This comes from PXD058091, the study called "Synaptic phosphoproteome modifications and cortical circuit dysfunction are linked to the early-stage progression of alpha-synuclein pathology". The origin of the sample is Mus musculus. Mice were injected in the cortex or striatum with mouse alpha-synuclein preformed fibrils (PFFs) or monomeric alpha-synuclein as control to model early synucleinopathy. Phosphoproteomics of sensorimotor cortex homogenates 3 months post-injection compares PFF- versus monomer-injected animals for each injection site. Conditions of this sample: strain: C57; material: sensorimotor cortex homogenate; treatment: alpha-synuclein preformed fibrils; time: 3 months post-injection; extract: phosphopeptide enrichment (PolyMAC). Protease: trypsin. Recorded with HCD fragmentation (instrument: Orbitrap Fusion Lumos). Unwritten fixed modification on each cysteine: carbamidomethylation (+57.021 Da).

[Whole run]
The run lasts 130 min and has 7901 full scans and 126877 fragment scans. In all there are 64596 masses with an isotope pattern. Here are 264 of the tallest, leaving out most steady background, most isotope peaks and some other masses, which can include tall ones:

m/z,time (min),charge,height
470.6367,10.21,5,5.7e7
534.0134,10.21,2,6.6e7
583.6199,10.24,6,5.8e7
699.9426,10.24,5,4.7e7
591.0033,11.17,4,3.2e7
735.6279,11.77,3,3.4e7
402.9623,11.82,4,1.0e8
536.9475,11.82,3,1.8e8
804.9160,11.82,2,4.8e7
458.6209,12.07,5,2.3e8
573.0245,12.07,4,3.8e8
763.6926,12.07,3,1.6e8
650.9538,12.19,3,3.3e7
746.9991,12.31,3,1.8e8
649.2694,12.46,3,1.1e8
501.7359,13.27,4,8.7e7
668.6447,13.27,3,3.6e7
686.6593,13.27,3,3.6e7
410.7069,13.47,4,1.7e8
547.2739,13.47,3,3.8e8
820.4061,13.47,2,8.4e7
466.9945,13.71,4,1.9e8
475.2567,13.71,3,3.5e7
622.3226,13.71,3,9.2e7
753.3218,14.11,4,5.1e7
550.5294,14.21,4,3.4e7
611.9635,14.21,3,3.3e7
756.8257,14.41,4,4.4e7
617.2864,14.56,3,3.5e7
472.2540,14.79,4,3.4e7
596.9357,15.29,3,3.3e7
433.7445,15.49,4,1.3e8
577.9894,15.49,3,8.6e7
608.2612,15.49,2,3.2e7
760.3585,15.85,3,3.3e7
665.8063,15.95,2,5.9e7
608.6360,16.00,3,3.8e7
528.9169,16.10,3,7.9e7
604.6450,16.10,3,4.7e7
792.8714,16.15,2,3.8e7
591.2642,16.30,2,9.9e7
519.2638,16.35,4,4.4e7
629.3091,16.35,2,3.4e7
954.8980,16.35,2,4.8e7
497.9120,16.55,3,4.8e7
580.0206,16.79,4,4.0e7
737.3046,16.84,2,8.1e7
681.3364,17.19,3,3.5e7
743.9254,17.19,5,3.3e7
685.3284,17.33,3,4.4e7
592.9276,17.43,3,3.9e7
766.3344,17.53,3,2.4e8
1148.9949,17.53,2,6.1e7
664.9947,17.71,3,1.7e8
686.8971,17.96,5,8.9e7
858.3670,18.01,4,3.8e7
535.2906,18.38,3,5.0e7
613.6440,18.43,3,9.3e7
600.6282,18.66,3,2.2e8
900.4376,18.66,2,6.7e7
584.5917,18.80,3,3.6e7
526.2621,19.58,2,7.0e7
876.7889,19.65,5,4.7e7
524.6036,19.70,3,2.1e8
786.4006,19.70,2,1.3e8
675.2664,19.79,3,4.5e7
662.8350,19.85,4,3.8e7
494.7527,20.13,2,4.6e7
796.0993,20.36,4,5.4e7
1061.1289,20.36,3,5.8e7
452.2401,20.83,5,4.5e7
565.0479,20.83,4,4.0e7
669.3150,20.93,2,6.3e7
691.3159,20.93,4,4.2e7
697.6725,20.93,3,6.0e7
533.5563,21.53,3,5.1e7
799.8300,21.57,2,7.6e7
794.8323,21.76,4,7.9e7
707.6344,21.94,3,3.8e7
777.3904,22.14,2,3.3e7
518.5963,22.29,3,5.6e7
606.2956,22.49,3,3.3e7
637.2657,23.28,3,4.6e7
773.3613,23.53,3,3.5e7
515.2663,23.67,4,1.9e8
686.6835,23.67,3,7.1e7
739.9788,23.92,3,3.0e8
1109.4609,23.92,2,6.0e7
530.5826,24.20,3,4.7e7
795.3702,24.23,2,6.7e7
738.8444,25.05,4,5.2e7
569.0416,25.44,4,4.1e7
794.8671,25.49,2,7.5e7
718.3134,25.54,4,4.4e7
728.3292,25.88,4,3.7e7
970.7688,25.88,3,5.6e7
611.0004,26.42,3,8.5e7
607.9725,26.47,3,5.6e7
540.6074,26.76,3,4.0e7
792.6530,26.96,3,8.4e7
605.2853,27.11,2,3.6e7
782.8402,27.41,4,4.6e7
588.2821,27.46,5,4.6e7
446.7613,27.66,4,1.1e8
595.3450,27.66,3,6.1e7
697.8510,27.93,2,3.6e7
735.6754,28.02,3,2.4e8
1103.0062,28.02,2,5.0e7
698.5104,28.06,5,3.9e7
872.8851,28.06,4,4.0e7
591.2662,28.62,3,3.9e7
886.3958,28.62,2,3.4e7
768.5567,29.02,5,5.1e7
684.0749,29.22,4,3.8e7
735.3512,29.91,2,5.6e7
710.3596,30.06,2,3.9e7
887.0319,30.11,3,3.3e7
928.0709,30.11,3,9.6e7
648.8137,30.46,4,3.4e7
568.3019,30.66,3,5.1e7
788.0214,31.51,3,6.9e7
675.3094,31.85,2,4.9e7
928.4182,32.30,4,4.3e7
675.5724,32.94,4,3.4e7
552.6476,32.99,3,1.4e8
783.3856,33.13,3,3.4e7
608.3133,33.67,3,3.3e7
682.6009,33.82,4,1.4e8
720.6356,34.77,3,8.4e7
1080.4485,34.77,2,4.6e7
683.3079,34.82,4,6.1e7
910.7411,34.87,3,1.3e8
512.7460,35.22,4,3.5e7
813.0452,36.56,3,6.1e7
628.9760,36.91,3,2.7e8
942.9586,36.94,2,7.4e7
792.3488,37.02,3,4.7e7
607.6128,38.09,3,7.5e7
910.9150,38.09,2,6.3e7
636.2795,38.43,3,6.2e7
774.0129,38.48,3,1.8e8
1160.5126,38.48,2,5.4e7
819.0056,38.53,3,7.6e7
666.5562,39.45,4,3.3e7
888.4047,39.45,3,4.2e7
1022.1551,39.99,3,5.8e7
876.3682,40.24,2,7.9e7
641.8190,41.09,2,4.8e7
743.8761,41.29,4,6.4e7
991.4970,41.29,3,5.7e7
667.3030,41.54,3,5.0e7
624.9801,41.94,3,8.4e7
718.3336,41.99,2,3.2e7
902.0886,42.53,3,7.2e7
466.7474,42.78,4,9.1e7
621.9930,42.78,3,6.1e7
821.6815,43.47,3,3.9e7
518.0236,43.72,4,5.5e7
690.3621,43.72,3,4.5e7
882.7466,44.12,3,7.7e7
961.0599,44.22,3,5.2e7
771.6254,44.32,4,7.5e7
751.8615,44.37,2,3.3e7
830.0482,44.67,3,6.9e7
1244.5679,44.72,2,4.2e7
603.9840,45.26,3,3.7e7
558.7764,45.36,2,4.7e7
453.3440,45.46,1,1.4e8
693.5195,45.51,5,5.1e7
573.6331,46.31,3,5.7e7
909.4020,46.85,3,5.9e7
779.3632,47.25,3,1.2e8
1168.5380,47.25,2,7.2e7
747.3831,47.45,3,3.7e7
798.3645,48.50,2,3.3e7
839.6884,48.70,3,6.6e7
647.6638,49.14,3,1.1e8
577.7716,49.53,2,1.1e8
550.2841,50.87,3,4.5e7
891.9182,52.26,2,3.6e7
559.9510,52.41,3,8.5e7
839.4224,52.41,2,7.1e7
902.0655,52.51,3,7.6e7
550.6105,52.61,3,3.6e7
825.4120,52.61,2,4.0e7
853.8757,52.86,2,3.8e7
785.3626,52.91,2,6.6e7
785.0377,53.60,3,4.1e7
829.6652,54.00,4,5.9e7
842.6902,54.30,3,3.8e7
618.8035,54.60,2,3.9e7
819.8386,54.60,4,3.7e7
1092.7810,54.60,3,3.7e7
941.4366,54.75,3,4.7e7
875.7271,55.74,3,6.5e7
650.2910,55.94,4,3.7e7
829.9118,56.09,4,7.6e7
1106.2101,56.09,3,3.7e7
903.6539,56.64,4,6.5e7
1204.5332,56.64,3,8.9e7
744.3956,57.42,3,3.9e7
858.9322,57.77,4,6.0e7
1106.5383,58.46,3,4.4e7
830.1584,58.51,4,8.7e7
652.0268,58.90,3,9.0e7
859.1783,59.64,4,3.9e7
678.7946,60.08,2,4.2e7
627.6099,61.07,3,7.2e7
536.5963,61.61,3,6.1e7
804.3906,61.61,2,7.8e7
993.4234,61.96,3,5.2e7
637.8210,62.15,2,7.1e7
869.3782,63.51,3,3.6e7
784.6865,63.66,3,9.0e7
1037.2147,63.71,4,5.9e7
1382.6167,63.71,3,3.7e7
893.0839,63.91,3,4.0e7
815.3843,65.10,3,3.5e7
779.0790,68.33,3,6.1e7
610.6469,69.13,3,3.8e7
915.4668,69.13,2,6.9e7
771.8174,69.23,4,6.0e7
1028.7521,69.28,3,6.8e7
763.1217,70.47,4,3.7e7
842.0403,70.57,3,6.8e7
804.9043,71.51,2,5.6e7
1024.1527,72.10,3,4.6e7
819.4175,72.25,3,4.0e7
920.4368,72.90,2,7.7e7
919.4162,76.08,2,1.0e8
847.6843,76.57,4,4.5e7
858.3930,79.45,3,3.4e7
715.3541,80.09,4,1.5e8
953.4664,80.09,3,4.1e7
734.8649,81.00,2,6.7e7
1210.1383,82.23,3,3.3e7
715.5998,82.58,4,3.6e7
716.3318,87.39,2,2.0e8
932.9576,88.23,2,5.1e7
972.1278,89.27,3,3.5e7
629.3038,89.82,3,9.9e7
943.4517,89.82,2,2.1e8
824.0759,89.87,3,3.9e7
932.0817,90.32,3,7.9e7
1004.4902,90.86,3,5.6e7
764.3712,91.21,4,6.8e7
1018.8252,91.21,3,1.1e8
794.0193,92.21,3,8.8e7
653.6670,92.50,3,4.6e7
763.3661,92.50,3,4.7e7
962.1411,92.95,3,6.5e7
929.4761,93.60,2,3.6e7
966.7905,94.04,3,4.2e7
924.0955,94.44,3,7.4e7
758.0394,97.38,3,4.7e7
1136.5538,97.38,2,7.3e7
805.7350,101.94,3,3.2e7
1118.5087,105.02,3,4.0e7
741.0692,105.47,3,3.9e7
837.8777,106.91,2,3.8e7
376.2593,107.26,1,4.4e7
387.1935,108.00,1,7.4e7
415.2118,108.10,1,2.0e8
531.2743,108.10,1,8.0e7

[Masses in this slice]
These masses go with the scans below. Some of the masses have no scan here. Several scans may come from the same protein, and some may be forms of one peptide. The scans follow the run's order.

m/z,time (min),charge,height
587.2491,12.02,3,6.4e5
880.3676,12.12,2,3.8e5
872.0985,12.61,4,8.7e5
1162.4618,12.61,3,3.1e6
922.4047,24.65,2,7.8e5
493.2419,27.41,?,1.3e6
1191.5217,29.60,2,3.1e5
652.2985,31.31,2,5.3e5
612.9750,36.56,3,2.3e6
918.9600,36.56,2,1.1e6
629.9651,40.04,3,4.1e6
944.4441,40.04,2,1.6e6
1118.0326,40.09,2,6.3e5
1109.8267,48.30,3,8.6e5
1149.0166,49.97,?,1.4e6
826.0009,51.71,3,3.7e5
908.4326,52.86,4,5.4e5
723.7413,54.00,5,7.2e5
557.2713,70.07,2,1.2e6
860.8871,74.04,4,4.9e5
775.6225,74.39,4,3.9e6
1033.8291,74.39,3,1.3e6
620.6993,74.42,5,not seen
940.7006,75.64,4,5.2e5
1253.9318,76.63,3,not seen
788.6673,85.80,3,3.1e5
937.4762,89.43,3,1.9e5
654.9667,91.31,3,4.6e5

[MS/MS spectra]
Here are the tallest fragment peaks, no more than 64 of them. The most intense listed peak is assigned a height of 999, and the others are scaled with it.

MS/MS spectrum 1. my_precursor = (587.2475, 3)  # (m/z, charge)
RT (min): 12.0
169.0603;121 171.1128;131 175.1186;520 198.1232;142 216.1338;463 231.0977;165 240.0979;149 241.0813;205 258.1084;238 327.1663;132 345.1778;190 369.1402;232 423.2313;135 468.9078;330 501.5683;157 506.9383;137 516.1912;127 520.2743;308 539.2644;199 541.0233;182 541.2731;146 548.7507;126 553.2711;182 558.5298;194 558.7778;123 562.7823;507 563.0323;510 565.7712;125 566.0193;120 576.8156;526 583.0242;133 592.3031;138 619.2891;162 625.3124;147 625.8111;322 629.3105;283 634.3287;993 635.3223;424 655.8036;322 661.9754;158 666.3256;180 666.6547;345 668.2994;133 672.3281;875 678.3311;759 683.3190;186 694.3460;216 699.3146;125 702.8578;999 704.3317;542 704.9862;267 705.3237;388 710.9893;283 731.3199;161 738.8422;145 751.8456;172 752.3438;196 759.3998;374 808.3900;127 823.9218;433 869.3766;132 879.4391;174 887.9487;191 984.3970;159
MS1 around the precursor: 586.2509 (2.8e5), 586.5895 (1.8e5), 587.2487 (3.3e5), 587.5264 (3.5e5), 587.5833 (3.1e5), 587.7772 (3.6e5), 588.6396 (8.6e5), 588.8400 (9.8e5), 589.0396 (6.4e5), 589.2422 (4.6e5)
Best candidate: GQS[+79.9663]PPTKDGGSDYQSR (90%)
Source protein: Misshapen-like kinase 1 (Mink1, Q9JM52)
Interpreted peaks: b2-NH3 169.0603, y1 175.1186, y4 553.2711, y12++ 655.8036, y5 668.2994, y13++ 704.3317, y14-H3PO4++ 738.8422, y8 869.3766, y9 984.3970

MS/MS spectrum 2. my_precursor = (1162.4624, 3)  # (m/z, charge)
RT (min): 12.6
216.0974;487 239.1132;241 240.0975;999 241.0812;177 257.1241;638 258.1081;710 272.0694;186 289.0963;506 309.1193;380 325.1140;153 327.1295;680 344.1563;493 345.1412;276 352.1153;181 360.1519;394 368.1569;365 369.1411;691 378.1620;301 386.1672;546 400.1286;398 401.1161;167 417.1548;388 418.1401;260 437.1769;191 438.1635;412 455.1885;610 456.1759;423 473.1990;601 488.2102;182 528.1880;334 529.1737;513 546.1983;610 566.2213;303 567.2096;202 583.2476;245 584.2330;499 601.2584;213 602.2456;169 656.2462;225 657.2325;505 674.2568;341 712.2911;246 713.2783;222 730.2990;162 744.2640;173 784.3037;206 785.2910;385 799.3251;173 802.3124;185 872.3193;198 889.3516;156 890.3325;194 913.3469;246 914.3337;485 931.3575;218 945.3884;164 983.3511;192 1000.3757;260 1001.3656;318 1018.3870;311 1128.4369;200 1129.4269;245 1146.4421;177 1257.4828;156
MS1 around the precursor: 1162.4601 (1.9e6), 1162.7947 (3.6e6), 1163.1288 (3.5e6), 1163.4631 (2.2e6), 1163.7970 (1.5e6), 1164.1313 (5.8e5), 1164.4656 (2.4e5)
Best candidate: QQECQQESQQECQQESQQESQQESQQGSS (90%)
Source protein: Protein S100-A16 (S100a16, Q9D708)
Interpreted peaks: int SQ 216.0974, b2-H2O 239.1132, b2-NH3 240.0975, b2 257.1241, int QE 258.1081, int CQ 289.0963, int QES-H2O 327.1295, int SQQ 344.1563, int QES 345.1412, y4-H2O 360.1519, b3-H2O 368.1569, b3-NH3 369.1411, y4 378.1620, b3 386.1672, int QEC-H2O 400.1286, int CQQ 417.1548, int QEC 418.1401, int QQES 473.1990, y5-H2O 488.2102, b4-H2O 528.1880, b4-NH3 529.1737, b4 546.1983, b5-H2O 656.2462, b5-NH3 657.2325, b5 674.2568, b6-H2O 784.3037, b6-NH3 785.2910, b6 802.3124, b7-H2O 913.3469, b7-NH3 914.3337, b7 931.3575, b8-H2O 1000.3757, b8-NH3 1001.3656, b8 1018.3870, b9-H2O 1128.4369, b9-NH3 1129.4269, b9 1146.4421, b10-NH3 1257.4828

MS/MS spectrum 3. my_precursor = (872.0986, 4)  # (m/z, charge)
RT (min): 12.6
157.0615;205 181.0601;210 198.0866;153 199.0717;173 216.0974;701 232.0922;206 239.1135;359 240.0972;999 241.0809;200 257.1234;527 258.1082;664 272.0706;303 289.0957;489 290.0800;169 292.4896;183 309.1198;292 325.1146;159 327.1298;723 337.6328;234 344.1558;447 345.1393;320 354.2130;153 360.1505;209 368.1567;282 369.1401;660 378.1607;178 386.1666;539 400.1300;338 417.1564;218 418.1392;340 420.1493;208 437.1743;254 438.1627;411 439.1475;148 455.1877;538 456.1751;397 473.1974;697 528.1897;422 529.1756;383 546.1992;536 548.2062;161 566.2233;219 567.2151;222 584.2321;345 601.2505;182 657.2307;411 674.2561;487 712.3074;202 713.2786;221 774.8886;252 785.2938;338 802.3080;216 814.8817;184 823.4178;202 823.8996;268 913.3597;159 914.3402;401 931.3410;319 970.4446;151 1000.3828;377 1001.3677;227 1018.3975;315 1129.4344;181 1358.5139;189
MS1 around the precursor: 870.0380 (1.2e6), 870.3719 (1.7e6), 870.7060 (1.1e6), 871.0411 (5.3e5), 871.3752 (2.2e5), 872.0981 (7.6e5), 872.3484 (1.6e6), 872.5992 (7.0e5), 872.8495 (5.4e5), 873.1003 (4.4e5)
Same neutral mass as scan 2, at another charge and at about the same time. Shared peaks include that scan's b2, b3, b4, b5, b6, b7, b8 and y4.
Best candidate: QQECQQESQQECQQESQQESQQESQQGSS (90%)
Source protein: Protein S100-A16 (S100a16, Q9D708)
Interpreted peaks: int SQ-H2O 198.0866, int SQ 216.0974, y3-H2O 232.0922, b2-H2O 239.1135, b2-NH3 240.0972, b2 257.1234, int QE 258.1082, int EC-H2O 272.0706, int CQ 289.0957, int EC 290.0800, int QES-H2O 327.1298, int SQQ 344.1558, int QES 345.1393, y4-H2O 360.1505, b3-H2O 368.1567, b3-NH3 369.1401, y4 378.1607, b3 386.1666, int QEC-H2O 400.1300, int CQQ 417.1564, int QEC 418.1392, int QQES 473.1974, b4-H2O 528.1897, b4-NH3 529.1756, b4 546.1992, b5-NH3 657.2307, b5 674.2561, b6-NH3 785.2938, b6 802.3080, b7-H2O 913.3597, b7-NH3 914.3402, b7 931.3410, b8-H2O 1000.3828, b8-NH3 1001.3677, b8 1018.3975, b9-NH3 1129.4344

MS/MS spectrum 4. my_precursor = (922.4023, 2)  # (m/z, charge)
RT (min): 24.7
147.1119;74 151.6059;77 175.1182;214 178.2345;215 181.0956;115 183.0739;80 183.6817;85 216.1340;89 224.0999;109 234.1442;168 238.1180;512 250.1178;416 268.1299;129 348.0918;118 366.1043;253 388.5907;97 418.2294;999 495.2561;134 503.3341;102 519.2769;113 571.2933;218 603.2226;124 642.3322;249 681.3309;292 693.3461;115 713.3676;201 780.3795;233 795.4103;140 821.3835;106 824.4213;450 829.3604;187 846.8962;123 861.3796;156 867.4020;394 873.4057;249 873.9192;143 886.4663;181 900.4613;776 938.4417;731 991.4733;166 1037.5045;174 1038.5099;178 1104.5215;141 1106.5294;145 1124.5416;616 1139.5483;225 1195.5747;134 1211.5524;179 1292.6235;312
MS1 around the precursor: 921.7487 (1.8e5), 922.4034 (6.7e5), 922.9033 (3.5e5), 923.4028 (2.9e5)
Best candidate: DAPTS[+79.9663]PASVASSSSTPSSK (95%)
Source protein: Transducin-like enhancer protein 3 (Tle3, Q08122)
Interpreted peaks: y1 147.1119, y2-H2O 216.1340, y2 234.1442, int PTS[+79.9663]-H2O 348.0918, int PTS[+79.9663] 366.1043, y4 418.2294, y5 519.2769, y15-H3PO4++ 681.3309, y7 693.3461, y8 780.3795, y17++ 829.3604, y9 867.4020, p-H3PO4++ 873.4057, y10 938.4417, y11 1037.5045, y11 M+1 1038.5099, y12-H2O 1106.5294, y12 1124.5416, y13 1195.5747, y14 1292.6235

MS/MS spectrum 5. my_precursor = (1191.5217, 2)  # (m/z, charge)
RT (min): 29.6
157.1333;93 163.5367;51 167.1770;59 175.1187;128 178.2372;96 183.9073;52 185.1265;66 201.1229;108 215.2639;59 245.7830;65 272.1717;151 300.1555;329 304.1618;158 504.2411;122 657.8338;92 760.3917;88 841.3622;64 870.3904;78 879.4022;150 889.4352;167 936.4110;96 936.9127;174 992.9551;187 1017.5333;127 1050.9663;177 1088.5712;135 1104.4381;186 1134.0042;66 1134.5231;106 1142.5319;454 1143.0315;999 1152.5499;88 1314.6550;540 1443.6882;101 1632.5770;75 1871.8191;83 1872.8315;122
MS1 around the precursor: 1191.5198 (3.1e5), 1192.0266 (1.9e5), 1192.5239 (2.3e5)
Best candidate: ALDIDS[+79.9663]DEEPEAKEQKAEER (99%)
Source protein: Rho guanine nucleotide exchange factor 26 (Arhgef26, D3YYY8)
Interpreted peaks: a2 157.1333, y1 175.1187, b2 185.1265, b3 300.1555, y2 304.1618, y4 504.2411, y11++ 657.8338, y6 760.3917, b8-H3PO4 841.3622, y7 889.4352, y16-H3PO4++ 936.4110, y16-H3PO4++ M+1 936.9127, y17-H3PO4++ 992.9551, y8 1017.5333, y9 1088.5712, p-H3PO4++ 1142.5319, p-H3PO4++ M+1 1143.0315, y11 1314.6550, y12 1443.6882, y16-H3PO4 1871.8191, y16-H3PO4 M+1 1872.8315

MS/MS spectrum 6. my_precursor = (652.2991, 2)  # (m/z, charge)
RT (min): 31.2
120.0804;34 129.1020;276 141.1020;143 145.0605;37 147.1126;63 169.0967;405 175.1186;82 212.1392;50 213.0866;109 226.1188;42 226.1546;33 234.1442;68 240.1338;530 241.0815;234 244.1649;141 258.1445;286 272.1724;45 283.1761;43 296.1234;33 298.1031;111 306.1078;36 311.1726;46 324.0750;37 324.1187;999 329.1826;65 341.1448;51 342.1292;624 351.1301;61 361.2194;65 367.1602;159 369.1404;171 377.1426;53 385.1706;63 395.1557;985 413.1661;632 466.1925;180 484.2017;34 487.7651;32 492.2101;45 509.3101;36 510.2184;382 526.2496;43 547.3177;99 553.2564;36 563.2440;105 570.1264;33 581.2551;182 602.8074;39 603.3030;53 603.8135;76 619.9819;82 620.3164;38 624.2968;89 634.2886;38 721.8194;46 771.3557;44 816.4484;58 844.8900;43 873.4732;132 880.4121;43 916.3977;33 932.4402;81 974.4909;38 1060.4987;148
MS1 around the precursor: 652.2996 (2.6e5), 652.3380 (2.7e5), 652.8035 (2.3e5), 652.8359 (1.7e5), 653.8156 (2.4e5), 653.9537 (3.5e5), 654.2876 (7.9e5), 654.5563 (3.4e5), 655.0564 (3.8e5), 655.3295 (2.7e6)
Best candidate: SGSTGS[+79.9663]SLSVSVR (60%) or SGSTGSS[+79.9663]LSVSVR (25%)
Localization is not certain.
Source protein: Brefeldin A-inhibited guanine nucleotide-exchange protein 3 (Arfgef3, Q3UGY8)
Interpreted peaks for the leading candidate: b2 145.0605, y1 175.1186, y3 361.2194, y10-H3PO4++ 487.7651, y5 547.3177, p-H3PO4++ 603.3030, y8-H3PO4 816.4484, y9-H3PO4 873.4732, b11-H3PO4 932.4402

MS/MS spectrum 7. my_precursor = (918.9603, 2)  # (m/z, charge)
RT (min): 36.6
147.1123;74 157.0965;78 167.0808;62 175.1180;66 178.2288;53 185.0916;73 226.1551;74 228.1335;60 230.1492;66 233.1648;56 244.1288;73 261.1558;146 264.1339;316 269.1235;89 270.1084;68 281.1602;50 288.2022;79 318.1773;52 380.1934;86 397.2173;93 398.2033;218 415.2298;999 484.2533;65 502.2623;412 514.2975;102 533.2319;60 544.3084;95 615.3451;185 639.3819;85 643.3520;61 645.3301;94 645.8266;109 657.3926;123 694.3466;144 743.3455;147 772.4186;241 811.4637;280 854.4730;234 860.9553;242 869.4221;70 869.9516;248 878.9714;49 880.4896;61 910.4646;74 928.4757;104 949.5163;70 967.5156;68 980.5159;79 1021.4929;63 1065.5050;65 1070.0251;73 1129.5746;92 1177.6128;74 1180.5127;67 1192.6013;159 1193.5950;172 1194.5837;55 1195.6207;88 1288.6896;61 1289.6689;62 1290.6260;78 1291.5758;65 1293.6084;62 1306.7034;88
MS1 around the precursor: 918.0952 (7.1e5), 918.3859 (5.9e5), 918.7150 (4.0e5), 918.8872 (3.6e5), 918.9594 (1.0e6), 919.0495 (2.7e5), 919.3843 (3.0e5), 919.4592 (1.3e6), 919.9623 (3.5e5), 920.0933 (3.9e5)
Best candidate: VGASTKLDSS[+79.9663]PVLSPGNK (90%) or VGASTKLDS[+79.9663]SPVLSPGNK (10%)
Localization is not certain.
Source protein: Misshapen-like kinase 1 (Mink1, Q9JM52)
Interpreted peaks for the leading candidate: y1 147.1123, b2 157.0965, int SP-H2O 167.0808, int SP 185.0916, b3 228.1335, int TK 230.1492, y2-NH3 244.1288, y2 261.1558, int PGN 269.1235, y3 318.1773, y4-H2O 397.2173, b5-H2O 398.2033, y4 415.2298, y5-H2O 484.2533, y5 502.2623, b6 544.3084, y6 615.3451, b7-H2O 639.3819, b7 657.3926, b8 772.4186, y8 811.4637, y17++ 869.4221, y9-H3PO4 880.4896, b10-H3PO4 928.4757, y10-H3PO4 967.5156, y10 1065.5050, y11 1180.5127, y12-H3PO4 1195.6207, y12 1293.6084

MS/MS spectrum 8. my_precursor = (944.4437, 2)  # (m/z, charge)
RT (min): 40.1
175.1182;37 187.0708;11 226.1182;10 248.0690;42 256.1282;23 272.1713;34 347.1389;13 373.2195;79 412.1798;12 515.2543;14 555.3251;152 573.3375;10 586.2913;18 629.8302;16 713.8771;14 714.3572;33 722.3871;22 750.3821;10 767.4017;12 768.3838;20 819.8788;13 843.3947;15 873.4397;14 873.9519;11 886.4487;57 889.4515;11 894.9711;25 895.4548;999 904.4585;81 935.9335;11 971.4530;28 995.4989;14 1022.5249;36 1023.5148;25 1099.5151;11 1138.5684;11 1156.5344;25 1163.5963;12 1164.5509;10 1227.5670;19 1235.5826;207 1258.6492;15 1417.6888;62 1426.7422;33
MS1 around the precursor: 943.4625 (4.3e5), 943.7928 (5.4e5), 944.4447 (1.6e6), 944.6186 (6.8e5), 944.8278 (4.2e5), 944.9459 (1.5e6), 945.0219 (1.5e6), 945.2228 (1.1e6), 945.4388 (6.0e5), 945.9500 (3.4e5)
Best candidate: SCVPAPRPSAPDLS[+79.9663]PTR (90%)
Source protein: Isoform 2 of Sorbin and SH3 domain-containing protein 2 (Sorbs2, Q3UTJ2-2) (or a close relative)
Interpreted peaks: y1 175.1182, b2 248.0690, int PSA 256.1282, b3 347.1389, y3 373.2195, y5-H3PO4 555.3251, y14-H3PO4++ 722.3871, y7-H3PO4 767.4017, b7 768.3838, p-H3PO4++ 895.4548, p-NH3++ 935.9335, y10-H3PO4 1022.5249, b10 1023.5148, b12 1235.5826, b14-H3PO4 1417.6888

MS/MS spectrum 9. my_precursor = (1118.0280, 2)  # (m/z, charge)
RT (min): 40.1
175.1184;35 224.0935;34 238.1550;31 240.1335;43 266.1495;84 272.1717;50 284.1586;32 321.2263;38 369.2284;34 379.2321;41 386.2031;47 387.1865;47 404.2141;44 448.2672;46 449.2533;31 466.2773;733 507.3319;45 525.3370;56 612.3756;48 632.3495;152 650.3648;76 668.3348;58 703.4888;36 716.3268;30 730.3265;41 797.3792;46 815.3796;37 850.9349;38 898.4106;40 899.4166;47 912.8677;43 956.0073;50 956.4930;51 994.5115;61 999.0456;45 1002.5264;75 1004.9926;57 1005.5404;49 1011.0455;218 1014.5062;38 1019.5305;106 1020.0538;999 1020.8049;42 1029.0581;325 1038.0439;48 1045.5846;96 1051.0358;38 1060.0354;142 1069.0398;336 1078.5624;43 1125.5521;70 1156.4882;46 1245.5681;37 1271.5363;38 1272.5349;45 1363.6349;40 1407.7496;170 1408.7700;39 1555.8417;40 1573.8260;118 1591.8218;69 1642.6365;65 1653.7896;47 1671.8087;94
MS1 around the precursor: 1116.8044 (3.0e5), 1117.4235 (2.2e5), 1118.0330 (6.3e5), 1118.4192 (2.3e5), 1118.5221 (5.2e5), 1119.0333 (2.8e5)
Best candidate: KPLSVSPS[+79.9663]TDGLRSPS[+79.9663]PPPR (25%) or KPLSVSPSTDGLRS[+79.9663]PS[+79.9663]PPPR (20%) or KPLSVSPST[+79.9663]DGLRSPS[+79.9663]PPPR (15%) or KPLSVSPS[+79.9663]TDGLRS[+79.9663]PSPPPR (10%)
Localization is not certain.
Source protein: Isoform 2 of Sorbin and SH3 domain-containing protein 2 (Sorbs2, Q3UTJ2-2) (or a close relative), if the peptide is right
Interpreted peaks for the leading candidate: y1 175.1184, int VSP-H2O 266.1495, y2 272.1717, int VSP 284.1586, b3-H2O 321.2263, y3 369.2284, int TDGL 387.1865, y4-H2O 448.2672, y4-NH3 449.2533, y4 466.2773, b5-H2O 507.3319, b5 525.3370, b6 612.3756, y6-H3PO4 632.3495, y6 730.3265, b10-H3PO4 994.5115, y19-H3PO4++ 1004.9926, y10-H3PO4 1045.5846, p-H3PO4++ 1069.0398, y10-H2O 1125.5521, b12-NH3 1245.5681, b14-H3PO4 1407.7496, b16-H3PO4 1671.8087

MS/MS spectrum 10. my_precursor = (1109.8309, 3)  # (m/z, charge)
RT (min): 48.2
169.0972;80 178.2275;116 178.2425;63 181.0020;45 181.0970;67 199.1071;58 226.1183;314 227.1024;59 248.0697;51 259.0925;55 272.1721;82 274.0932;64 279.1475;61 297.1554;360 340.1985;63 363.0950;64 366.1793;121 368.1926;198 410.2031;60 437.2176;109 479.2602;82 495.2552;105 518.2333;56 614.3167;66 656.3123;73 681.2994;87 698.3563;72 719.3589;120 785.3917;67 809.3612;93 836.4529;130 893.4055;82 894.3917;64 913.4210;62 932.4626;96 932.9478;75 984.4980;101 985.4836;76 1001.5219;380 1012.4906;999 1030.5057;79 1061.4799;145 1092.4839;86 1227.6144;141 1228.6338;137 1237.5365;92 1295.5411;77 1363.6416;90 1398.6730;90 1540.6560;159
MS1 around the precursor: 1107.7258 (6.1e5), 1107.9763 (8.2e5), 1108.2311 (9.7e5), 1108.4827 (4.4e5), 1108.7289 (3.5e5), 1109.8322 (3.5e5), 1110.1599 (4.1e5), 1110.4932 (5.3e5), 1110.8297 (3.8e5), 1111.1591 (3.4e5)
Best candidate: APQASICSDVDGFPTSQATS[+79.9663]PEPGKKDEEAK (40%) or APQASICSDVDGFPTS[+79.9663]QATSPEPGKKDEEAK (10%)
Localization is not certain.
Source protein: Junctional cadherin 5-associated protein (Jcad, Q5DTX6), if the peptide is right
Interpreted peaks for the leading candidate: b2 169.0972, b3-H2O 279.1475, b3 297.1554, a4 340.1985, int CSD 363.0950, b4 368.1926, b5-H2O 437.2176, y11++ 614.3167, y6 719.3589, y9-NH3 984.4980, y9 1001.5219, y20++ 1092.4839, y11 1227.6144

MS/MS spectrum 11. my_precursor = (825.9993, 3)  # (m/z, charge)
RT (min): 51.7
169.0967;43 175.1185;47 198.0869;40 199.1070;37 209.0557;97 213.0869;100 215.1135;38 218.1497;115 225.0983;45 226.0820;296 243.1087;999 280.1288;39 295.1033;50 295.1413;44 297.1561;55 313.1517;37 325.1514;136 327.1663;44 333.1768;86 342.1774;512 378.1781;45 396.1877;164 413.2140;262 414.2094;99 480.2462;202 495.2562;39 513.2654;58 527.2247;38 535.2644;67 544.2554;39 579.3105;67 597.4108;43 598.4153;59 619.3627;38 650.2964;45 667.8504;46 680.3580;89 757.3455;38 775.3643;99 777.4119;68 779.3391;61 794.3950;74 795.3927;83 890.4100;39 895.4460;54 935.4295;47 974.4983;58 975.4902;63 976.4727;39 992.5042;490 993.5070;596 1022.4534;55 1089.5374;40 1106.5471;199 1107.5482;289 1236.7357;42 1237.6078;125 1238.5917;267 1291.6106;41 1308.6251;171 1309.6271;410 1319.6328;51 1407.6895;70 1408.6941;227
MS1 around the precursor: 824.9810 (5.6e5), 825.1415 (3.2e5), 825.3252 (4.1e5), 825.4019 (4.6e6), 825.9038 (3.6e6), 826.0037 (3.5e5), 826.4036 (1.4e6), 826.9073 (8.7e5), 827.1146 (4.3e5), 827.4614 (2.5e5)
Best candidate: S[+79.9663]SDPDLSVNSDQESGVEDLSCR (35%) or SSDPDLS[+79.9663]VNSDQESGVEDLSCR (25%) or SS[+79.9663]DPDLSVNSDQESGVEDLSCR (10%) or SSDPDLSVNS[+79.9663]DQESGVEDLSCR (10%)
Localization is not certain.
Source protein: Phosphatidylinositol-3-phosphate phosphatase MTMR7 (Mtmr7, Q9Z2C9)
Interpreted peaks for the leading candidate: y1 175.1185, y4 535.2644, y5 650.2964, y6 779.3391, y8 935.4295, y9 1022.4534

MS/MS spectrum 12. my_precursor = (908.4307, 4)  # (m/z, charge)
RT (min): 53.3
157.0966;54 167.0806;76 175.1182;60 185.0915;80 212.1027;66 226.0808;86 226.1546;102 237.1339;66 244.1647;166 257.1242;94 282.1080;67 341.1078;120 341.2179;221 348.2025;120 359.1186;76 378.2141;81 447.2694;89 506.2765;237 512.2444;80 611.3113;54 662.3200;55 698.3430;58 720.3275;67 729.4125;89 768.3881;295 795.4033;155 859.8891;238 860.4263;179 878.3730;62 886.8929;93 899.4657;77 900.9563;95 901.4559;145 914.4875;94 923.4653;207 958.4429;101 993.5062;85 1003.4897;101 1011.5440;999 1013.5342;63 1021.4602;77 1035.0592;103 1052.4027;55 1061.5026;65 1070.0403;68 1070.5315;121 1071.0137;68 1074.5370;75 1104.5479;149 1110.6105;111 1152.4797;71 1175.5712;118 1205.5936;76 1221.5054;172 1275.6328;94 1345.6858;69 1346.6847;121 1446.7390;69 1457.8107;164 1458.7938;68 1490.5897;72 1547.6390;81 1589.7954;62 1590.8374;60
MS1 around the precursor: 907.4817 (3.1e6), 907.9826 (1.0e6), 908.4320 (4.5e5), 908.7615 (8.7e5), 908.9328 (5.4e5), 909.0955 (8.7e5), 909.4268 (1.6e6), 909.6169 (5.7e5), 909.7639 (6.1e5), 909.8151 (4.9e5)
Best candidate: GAVIRQNS[+79.9663]DPTSEGPGPSPNPPSWVRPDNEAPPK (45%) or GAVIRQNSDPTSEGPGPS[+79.9663]PNPPSWVRPDNEAPPK (5%)
Localization is not certain.
Source protein: Misshapen-like kinase 1 (Mink1, Q9JM52), if the peptide is right
Interpreted peaks for the leading candidate: y2-H2O 226.1546, y2 244.1647, b4 341.2179, y12++ 698.3430, y14++ 795.4033, y16++ 900.9563, y16++ M+1 901.4559, b9-H3PO4 923.4653, b9 1021.4602, y20-NH3++ 1061.5026, y20++ 1070.0403, y14 1589.7954

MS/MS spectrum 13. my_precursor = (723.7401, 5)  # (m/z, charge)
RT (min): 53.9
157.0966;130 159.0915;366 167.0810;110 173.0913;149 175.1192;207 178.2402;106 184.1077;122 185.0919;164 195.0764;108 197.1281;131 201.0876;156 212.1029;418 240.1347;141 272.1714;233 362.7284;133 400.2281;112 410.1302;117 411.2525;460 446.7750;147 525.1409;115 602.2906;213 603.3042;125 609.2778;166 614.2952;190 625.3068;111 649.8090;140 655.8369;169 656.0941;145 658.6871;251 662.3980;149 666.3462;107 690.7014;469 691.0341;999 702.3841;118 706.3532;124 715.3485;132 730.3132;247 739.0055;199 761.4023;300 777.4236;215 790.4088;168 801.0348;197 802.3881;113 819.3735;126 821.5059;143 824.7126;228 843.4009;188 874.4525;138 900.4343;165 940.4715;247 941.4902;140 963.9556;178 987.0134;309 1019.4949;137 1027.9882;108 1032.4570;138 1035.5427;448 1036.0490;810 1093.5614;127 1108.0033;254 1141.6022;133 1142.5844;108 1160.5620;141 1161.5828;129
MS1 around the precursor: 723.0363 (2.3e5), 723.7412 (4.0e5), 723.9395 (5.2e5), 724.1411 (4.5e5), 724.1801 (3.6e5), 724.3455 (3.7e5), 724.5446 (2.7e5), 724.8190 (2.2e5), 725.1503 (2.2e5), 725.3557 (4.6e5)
Best candidate: QNS[+79.9663]DPTSEGPGPSPNPPSWVRPDNEAPPKVPQR (40%) or QNSDPTSEGPGPS[+79.9663]PNPPSWVRPDNEAPPKVPQR (30%) or QNSDPTS[+79.9663]EGPGPSPNPPSWVRPDNEAPPKVPQR (10%) or QNSDPT[+79.9663]SEGPGPSPNPPSWVRPDNEAPPKVPQR (10%)
Localization is not certain.
Source protein: Misshapen-like kinase 1 (Mink1, Q9JM52)
Interpreted peaks for the leading candidate: Imm-W 159.0915, y1 175.1192, int GPG 212.1029, y6++ 362.7284, y3 400.2281, y7++ 411.2525, y8++ 446.7750, b4 525.1409, y18+++ 690.7014, y18+++ M+1 691.0341, y7 821.5059, y17++ 987.0134, y18++ 1035.5427, y18++ M+1 1036.0490

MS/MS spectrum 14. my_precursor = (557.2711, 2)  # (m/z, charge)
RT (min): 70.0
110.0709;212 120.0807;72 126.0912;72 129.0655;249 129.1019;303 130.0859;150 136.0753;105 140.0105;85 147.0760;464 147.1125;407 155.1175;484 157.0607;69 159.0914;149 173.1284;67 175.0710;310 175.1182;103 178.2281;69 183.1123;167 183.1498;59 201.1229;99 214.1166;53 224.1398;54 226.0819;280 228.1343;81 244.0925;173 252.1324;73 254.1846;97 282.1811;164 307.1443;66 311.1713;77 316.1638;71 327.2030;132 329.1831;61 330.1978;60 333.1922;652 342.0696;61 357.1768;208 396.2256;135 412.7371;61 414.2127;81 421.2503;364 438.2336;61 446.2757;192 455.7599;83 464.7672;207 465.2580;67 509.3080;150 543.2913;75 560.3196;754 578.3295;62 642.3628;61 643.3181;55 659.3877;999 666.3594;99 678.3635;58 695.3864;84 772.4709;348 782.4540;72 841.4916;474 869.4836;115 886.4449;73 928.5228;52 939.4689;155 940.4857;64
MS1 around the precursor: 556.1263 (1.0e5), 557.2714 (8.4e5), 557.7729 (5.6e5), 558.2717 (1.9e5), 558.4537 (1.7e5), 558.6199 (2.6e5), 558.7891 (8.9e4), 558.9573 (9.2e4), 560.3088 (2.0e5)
Best candidate: SSS[+79.9663]LVNLWK (99%)
Source protein: Metabotropic glutamate receptor 5 (Grm5, Q3UVX5)
Interpreted peaks: y1-H2O 129.1019, y1-NH3 130.0859, a2 147.0760, y1 147.1125, b2-H2O 157.0607, Imm-W 159.0914, b2 175.0710, int VN 214.1166, int NL 228.1343, b3-H3PO4 244.0925, y2-NH3 316.1638, int LVN 327.2030, y5++ 330.1978, y2 333.1922, b3 342.0696, b4-H3PO4 357.1768, int NLW 414.2127, y7-H3PO4++ 421.2503, y3 446.2757, y8-H3PO4++ 464.7672, y4-NH3 543.2913, y4 560.3196, y5-NH3 642.3628, y5 659.3877, y6 772.4709, y7-H3PO4 841.4916, y8-H3PO4 928.5228, y7 939.4689

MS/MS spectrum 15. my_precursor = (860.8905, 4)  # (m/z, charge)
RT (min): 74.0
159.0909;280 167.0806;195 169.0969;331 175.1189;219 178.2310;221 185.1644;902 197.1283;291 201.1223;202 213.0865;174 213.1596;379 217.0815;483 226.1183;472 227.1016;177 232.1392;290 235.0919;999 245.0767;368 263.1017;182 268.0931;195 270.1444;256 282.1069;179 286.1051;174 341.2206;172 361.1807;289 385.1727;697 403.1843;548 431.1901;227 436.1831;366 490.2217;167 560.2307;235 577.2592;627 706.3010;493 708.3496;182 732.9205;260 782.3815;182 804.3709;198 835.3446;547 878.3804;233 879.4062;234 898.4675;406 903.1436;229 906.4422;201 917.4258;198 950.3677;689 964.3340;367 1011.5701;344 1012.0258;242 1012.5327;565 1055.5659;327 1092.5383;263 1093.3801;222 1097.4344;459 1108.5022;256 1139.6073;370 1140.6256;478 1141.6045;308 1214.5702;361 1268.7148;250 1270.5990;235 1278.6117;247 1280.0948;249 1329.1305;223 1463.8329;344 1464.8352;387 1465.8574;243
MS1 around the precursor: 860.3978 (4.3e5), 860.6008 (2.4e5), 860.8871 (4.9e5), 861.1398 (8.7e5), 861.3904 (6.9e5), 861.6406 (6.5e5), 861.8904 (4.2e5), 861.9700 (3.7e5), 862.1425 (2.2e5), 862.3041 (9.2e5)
Best candidate: VIQATTHFLQKPVPGFEECEDEVTS[+79.9663]DPATD (60%) or VIQATTHFLQKPVPGFEECEDEVT[+79.9663]SDPATD (30%)
Localization is not certain.
Source protein: Protein farnesyltransferase subunit beta (Fntb, Q8K2I1)
Interpreted peaks for the leading candidate: a2 185.1644, b2 213.1596, y2-H2O 217.0815, y2 235.0919, int PAT 270.1444, b3 341.2206, y4-H2O 385.1727, y4 403.1843, int PGFE 431.1901, int PGFEE 560.2307, b8 898.4675, b9 1011.5701, b18++ 1012.0258, b18++ M+1 1012.5327, b10 1139.6073, b22++ 1278.6117, b13 1463.8329, b13 M+1 1464.8352

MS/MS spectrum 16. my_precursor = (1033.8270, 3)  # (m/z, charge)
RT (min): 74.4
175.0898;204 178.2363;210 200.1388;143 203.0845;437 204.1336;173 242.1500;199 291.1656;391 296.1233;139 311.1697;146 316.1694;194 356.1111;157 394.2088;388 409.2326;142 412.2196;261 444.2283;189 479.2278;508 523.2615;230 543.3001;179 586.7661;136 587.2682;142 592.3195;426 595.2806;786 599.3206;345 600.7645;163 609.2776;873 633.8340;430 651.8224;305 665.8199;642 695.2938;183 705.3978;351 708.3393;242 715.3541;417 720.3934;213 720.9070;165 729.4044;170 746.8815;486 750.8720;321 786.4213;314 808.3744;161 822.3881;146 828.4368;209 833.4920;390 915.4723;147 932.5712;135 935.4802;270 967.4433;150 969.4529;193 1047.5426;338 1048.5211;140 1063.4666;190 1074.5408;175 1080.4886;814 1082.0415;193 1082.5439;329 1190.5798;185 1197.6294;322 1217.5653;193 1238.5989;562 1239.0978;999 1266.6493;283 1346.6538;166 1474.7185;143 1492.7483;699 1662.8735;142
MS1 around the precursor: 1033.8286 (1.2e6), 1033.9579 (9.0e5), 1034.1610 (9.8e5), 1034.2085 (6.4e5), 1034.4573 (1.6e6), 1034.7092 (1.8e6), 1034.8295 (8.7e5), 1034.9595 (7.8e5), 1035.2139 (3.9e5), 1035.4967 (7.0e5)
Best candidate: MAIQVDKFNFESVPES[+79.9663]PGEKGHFANLK (90%)
Source protein: Trafficking protein particle complex subunit 9 (Trappc9, Q3U0M1)
Interpreted peaks: a2 175.0898, b2 203.0845, b3 316.1694, int PGEK 412.2196, b4 444.2283, b5 543.3001, y11++ 599.3206, y12-H3PO4++ 633.8340, y6 729.4044, y14-H3PO4++ 746.8815, b7 786.4213, b8-H2O 915.4723, b9 1047.5426, y11 1197.6294, y12-H3PO4 1266.6493, y14-H3PO4 1492.7483

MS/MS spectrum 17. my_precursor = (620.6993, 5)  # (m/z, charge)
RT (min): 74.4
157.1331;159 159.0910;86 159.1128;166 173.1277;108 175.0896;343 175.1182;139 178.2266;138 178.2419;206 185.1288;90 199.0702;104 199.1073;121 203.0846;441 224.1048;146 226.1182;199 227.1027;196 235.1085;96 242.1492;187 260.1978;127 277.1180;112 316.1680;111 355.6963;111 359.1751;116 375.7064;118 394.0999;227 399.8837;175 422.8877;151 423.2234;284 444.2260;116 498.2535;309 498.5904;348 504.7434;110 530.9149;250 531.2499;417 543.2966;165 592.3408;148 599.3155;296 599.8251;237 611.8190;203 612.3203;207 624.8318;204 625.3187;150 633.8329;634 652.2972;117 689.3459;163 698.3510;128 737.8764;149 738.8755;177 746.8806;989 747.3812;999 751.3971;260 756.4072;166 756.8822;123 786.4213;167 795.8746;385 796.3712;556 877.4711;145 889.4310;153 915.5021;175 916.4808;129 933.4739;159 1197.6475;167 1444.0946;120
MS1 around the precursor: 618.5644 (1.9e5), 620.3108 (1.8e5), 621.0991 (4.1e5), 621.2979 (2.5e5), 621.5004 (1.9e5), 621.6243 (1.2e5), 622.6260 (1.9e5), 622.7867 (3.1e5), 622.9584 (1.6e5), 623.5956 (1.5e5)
The same neutral mass as scan 16, in a different charge state and at about the same time. Recurring here: that scan's b2, b3, b4, b5, b7, y11 and y11++.
Best candidate: MAIQVDKFNFESVPES[+79.9663]PGEKGHFANLK (90%)
Source protein: Trafficking protein particle complex subunit 9 (Trappc9, Q3U0M1)
Interpreted peaks: a2 175.0896, b2 203.0846, y2 260.1978, b3 316.1680, int PES[+79.9663] 394.0999, y11+++ 399.8837, b4 444.2260, y14+++ 530.9149, y14+++ M+1 531.2499, b5 543.2966, y5 592.3408, y11++ 599.3155, y12-H3PO4++ 633.8329, y13-H3PO4++ 698.3510, y14-H3PO4++ 746.8806, y14-H3PO4++ M+1 747.3812, b7 786.4213, y14++ 795.8746, y14++ M+1 796.3712, b8 933.4739, y11 1197.6475

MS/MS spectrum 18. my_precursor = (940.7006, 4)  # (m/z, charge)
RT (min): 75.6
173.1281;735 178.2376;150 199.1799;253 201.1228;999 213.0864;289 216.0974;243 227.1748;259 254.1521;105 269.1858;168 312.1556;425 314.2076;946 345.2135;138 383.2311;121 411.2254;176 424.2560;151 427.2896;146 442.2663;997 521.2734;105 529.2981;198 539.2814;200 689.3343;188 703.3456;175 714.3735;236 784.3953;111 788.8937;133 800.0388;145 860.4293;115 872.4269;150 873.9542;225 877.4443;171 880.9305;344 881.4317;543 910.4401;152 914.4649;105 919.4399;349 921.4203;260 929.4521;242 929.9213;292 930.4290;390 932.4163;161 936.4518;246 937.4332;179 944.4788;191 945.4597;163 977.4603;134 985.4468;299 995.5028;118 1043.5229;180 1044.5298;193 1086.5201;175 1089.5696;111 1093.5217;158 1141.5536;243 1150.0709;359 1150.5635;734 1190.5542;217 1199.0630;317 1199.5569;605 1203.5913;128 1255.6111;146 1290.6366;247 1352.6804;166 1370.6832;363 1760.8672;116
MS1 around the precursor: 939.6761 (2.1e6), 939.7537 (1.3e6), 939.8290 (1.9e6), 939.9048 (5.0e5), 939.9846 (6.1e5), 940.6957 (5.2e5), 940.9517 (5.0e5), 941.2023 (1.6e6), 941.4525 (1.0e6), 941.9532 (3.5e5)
Best candidate: SLLLADSNGYTNLPDVVQPSHS[+79.9663]PTENSKGQSPPTK picked at isotope +1 (30%) or SLLLADSN[+0.9840]GYTNLPDVVQPS[+79.9663]HSPTENSKGQSPPTK (30%) or SLLLADSNGYTNLPDVVQ[+0.9840]PS[+79.9663]HSPTENSKGQSPPTK (20%)
Source protein: Misshapen-like kinase 1 (Mink1, Q9JM52), if the peptide is right
Interpreted peaks for the leading candidate: a2 173.1281, int LL-CO 199.1799, b2 201.1228, int PD 213.0864, int TN 216.0974, int LL 227.1748, int PDV 312.1556, b3 314.2076, y3 345.2135, int PDVV 411.2254, y4-H2O 424.2560, b4 427.2896, y4 442.2663, y5 529.2981, int PDVVQ 539.2814, y7 714.3735, y15-H3PO4++ 788.8937, y17-H3PO4++ 880.9305, y17-H3PO4++ M+1 881.4317, y17-NH3++ 921.4203, y17++ 929.9213, y17++ M+1 930.4290, y18-NH3++ 985.4468, y22-H3PO4++ 1150.0709, y22-H3PO4++ M+1 1150.5635, y22-NH3++ 1190.5542, y22++ 1199.0630, y22++ M+1 1199.5569, y23++ 1255.6111, y13-H2O 1352.6804, y13 1370.6832, y17-H3PO4 1760.8672

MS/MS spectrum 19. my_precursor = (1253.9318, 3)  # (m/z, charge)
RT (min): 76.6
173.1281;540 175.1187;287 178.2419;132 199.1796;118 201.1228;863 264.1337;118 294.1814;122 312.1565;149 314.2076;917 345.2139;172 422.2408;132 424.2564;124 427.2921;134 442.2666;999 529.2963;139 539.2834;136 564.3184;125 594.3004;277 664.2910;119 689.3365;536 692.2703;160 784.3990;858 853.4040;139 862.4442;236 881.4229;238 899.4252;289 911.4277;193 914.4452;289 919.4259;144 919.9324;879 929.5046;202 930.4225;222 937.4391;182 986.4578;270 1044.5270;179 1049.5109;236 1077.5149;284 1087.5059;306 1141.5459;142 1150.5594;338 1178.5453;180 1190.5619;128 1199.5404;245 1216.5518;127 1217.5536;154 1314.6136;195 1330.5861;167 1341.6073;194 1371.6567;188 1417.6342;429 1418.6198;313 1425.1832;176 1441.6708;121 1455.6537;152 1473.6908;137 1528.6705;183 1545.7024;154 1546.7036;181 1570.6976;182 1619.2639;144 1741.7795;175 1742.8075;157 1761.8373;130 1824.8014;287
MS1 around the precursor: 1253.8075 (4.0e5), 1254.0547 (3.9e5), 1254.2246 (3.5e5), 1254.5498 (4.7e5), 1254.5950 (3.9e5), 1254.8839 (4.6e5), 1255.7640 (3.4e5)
Best candidate: SLLLADSNGYTNLPDVVQPSHSPT[+79.9663]EN[+0.9840]SKGQSPPTK (90%)
Source protein: Misshapen-like kinase 1 (Mink1, Q9JM52)
Interpreted peaks: a2 173.1281, b2 201.1228, int PDV 312.1565, b3 314.2076, y3 345.2139, y4-H2O 424.2564, b4 427.2921, y4 442.2666, y5 529.2963, int PDVVQ 539.2834, y17-H3PO4++ 881.4229, y9 929.5046, y17++ 930.4225, y10 1044.5270, y22-H3PO4++ 1150.5594, y22-H2O++ 1190.5619, y22++ 1199.5404, y27++ 1473.6908, y17-H3PO4 1761.8373

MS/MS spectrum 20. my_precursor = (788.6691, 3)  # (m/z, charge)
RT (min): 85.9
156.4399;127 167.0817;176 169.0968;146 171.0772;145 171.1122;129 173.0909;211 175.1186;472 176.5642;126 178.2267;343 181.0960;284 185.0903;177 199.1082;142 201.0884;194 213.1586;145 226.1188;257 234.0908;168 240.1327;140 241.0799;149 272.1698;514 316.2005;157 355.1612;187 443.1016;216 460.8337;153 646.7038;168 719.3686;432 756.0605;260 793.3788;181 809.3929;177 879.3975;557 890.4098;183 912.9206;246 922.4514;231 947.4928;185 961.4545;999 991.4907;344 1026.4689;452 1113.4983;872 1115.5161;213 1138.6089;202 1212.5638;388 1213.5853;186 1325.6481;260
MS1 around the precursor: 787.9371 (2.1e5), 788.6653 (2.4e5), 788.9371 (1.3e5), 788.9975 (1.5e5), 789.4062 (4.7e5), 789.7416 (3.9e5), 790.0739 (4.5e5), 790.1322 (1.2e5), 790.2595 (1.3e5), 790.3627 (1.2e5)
Best candidate: CTT[+79.9663]PPADSELVSFCYLHMR (65%) or CT[+79.9663]TPPADSELVSFCYLHMR (35%)
Localization is not certain.
Source protein: Frmpd3 (Frmpd3, A0A3G0YW97)
Interpreted peaks for the leading candidate: int PA 169.0968, y1 175.1186, int LV 213.1586, a2 234.0908, b3 443.1016, y5 719.3686, y6 879.3975, y15++ 912.9206, y16++ 961.4545, y7 1026.4689, y8 1113.4983, y9 1212.5638, y10 1325.6481

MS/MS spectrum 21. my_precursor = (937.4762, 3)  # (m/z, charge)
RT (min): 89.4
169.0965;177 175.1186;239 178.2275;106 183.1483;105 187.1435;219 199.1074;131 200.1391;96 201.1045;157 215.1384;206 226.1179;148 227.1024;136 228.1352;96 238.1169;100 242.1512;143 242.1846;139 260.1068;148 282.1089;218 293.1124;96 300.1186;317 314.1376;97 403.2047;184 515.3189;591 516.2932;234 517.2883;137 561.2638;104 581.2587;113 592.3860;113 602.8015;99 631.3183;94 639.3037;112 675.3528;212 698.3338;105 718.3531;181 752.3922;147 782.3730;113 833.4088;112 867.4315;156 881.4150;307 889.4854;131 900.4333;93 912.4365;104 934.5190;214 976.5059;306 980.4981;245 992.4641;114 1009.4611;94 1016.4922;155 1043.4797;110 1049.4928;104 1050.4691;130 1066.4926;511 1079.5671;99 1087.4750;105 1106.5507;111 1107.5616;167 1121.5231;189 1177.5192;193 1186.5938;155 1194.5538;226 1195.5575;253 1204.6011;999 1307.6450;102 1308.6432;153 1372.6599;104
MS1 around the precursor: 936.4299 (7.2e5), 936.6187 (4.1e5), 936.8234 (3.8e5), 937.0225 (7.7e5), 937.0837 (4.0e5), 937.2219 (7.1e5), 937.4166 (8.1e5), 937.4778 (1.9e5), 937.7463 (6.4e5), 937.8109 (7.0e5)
Best candidate: IKS[+79.9663]PAISTENISSVVPMSTLCPLGTK (80%) or IKSPAIS[+79.9663]TENISSVVPMSTLCPLGTK (5%)
Localization is not certain.
Source protein: RAS guanyl-releasing protein 1 (Rasgrp1, Q9Z1S3)
Interpreted peaks for the leading candidate: b2 242.1846, y5 515.3189, b10++ 561.2638, b6-H3PO4 592.3860, y11++ 602.8015, y6 675.3528, y8 889.4854, y9 976.5059, y10 1107.5616, b10 1121.5231, y11-H2O 1186.5938, y11 1204.6011

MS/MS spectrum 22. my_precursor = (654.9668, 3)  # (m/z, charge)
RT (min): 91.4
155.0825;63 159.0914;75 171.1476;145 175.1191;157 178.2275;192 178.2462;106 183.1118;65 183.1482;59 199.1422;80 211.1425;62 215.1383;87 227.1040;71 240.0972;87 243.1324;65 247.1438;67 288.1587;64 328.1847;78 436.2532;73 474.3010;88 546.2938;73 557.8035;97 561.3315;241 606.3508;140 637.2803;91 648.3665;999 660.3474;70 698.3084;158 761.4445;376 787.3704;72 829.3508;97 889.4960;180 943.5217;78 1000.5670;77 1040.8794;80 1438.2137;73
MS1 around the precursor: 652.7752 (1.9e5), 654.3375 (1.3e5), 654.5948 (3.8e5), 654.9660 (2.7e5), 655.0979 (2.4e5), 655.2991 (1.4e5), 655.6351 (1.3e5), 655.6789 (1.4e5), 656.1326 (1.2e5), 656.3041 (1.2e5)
Best candidate: S[+79.9663]SSSQGSLMEQISSVVTR (20%) or SS[+79.9663]SSQGSLMEQISSVVTR (20%) or SSSSQGS[+79.9663]LMEQISSVVTR (20%) or SSSS[+79.9663]QGSLMEQISSVVTR (20%)
Localization is not certain.
Source protein: Metabotropic glutamate receptor 5 (Grm5, Q3UVX5), if the peptide is right
Interpreted peaks for the leading candidate: int VV-CO 171.1476, y1 175.1191, int VV 199.1422, y8-H2O++ 436.2532, y4 474.3010, y5 561.3315, y6 648.3665, y7 761.4445, y8 889.4960

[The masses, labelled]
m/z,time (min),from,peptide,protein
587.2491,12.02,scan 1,GQS[+79.9663]PPTKDGGSDYQSR,Mink1
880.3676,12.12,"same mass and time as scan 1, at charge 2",GQS[+79.9663]PPTKDGGSDYQSR,Mink1
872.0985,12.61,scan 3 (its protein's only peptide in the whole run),QQECQQESQQECQQESQQESQQESQQGSS,S100a16 (rests on one peptide)
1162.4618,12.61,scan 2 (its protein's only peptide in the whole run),QQECQQESQQECQQESQQESQQESQQGSS,S100a16 (rests on one peptide)
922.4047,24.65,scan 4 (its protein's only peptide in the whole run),DAPTS[+79.9663]PASVASSSSTPSSK,Tle3 (rests on one peptide)
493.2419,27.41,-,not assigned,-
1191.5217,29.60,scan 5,ALDIDS[+79.9663]DEEPEAKEQKAEER,Arhgef26
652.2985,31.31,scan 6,SGSTGS[+79.9663]SLSVSVR (site uncertain),Arfgef3
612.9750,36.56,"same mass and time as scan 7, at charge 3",VGASTKLDSS[+79.9663]PVLSPGNK (site uncertain),Mink1
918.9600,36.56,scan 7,VGASTKLDSS[+79.9663]PVLSPGNK (site uncertain),Mink1
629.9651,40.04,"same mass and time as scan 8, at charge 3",SCVPAPRPSAPDLS[+79.9663]PTR,Sorbs2 (or a close relative)
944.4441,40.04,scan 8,SCVPAPRPSAPDLS[+79.9663]PTR,Sorbs2 (or a close relative)
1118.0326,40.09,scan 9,KPLSVSPS[+79.9663]TDGLRSPS[+79.9663]PPPR (only a guess),"Sorbs2 (or a close relative), if the peptide is right"
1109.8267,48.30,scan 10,APQASICSDVDGFPTSQATS[+79.9663]PEPGKKDEEAK (only a guess),"Jcad, if the peptide is right"
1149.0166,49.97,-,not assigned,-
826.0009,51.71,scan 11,S[+79.9663]SDPDLSVNSDQESGVEDLSCR (site uncertain),Mtmr7
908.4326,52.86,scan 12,GAVIRQNS[+79.9663]DPTSEGPGPSPNPPSWVRPDNEAPPK (only a guess),"Mink1, if the peptide is right"
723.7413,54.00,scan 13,QNS[+79.9663]DPTSEGPGPSPNPPSWVRPDNEAPPKVPQR (site uncertain),Mink1
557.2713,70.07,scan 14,SSS[+79.9663]LVNLWK,Grm5
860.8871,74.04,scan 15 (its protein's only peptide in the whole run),VIQATTHFLQKPVPGFEECEDEVTS[+79.9663]DPATD (site uncertain),Fntb (rests on one peptide)
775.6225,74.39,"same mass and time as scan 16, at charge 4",MAIQVDKFNFESVPES[+79.9663]PGEKGHFANLK,Trappc9
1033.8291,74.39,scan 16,MAIQVDKFNFESVPES[+79.9663]PGEKGHFANLK,Trappc9
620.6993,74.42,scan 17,MAIQVDKFNFESVPES[+79.9663]PGEKGHFANLK,Trappc9
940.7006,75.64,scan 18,SLLLADSNGYTNLPDVVQPSHS[+79.9663]PTENSKGQSPPTK picked at isotope +1 (only a guess),"Mink1, if the peptide is right"
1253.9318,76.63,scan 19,SLLLADSNGYTNLPDVVQPSHSPT[+79.9663]EN[+0.9840]SKGQSPPTK,Mink1
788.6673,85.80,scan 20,CTT[+79.9663]PPADSELVSFCYLHMR (site uncertain),Frmpd3
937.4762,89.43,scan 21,IKS[+79.9663]PAISTENISSVVPMSTLCPLGTK (site uncertain),Rasgrp1
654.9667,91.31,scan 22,S[+79.9663]SSSQGSLMEQISSVVTR (only a guess),"Grm5, if the peptide is right"

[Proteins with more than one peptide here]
- Scans 1, 7, 13 and 19: 4 peptides of Misshapen-like kinase 1 (Mink1, Q9JM52). These scans cover residues 642-674, 737-754 and 873-916 of its 1308 residues. Scans 12 and 18 may belong here too.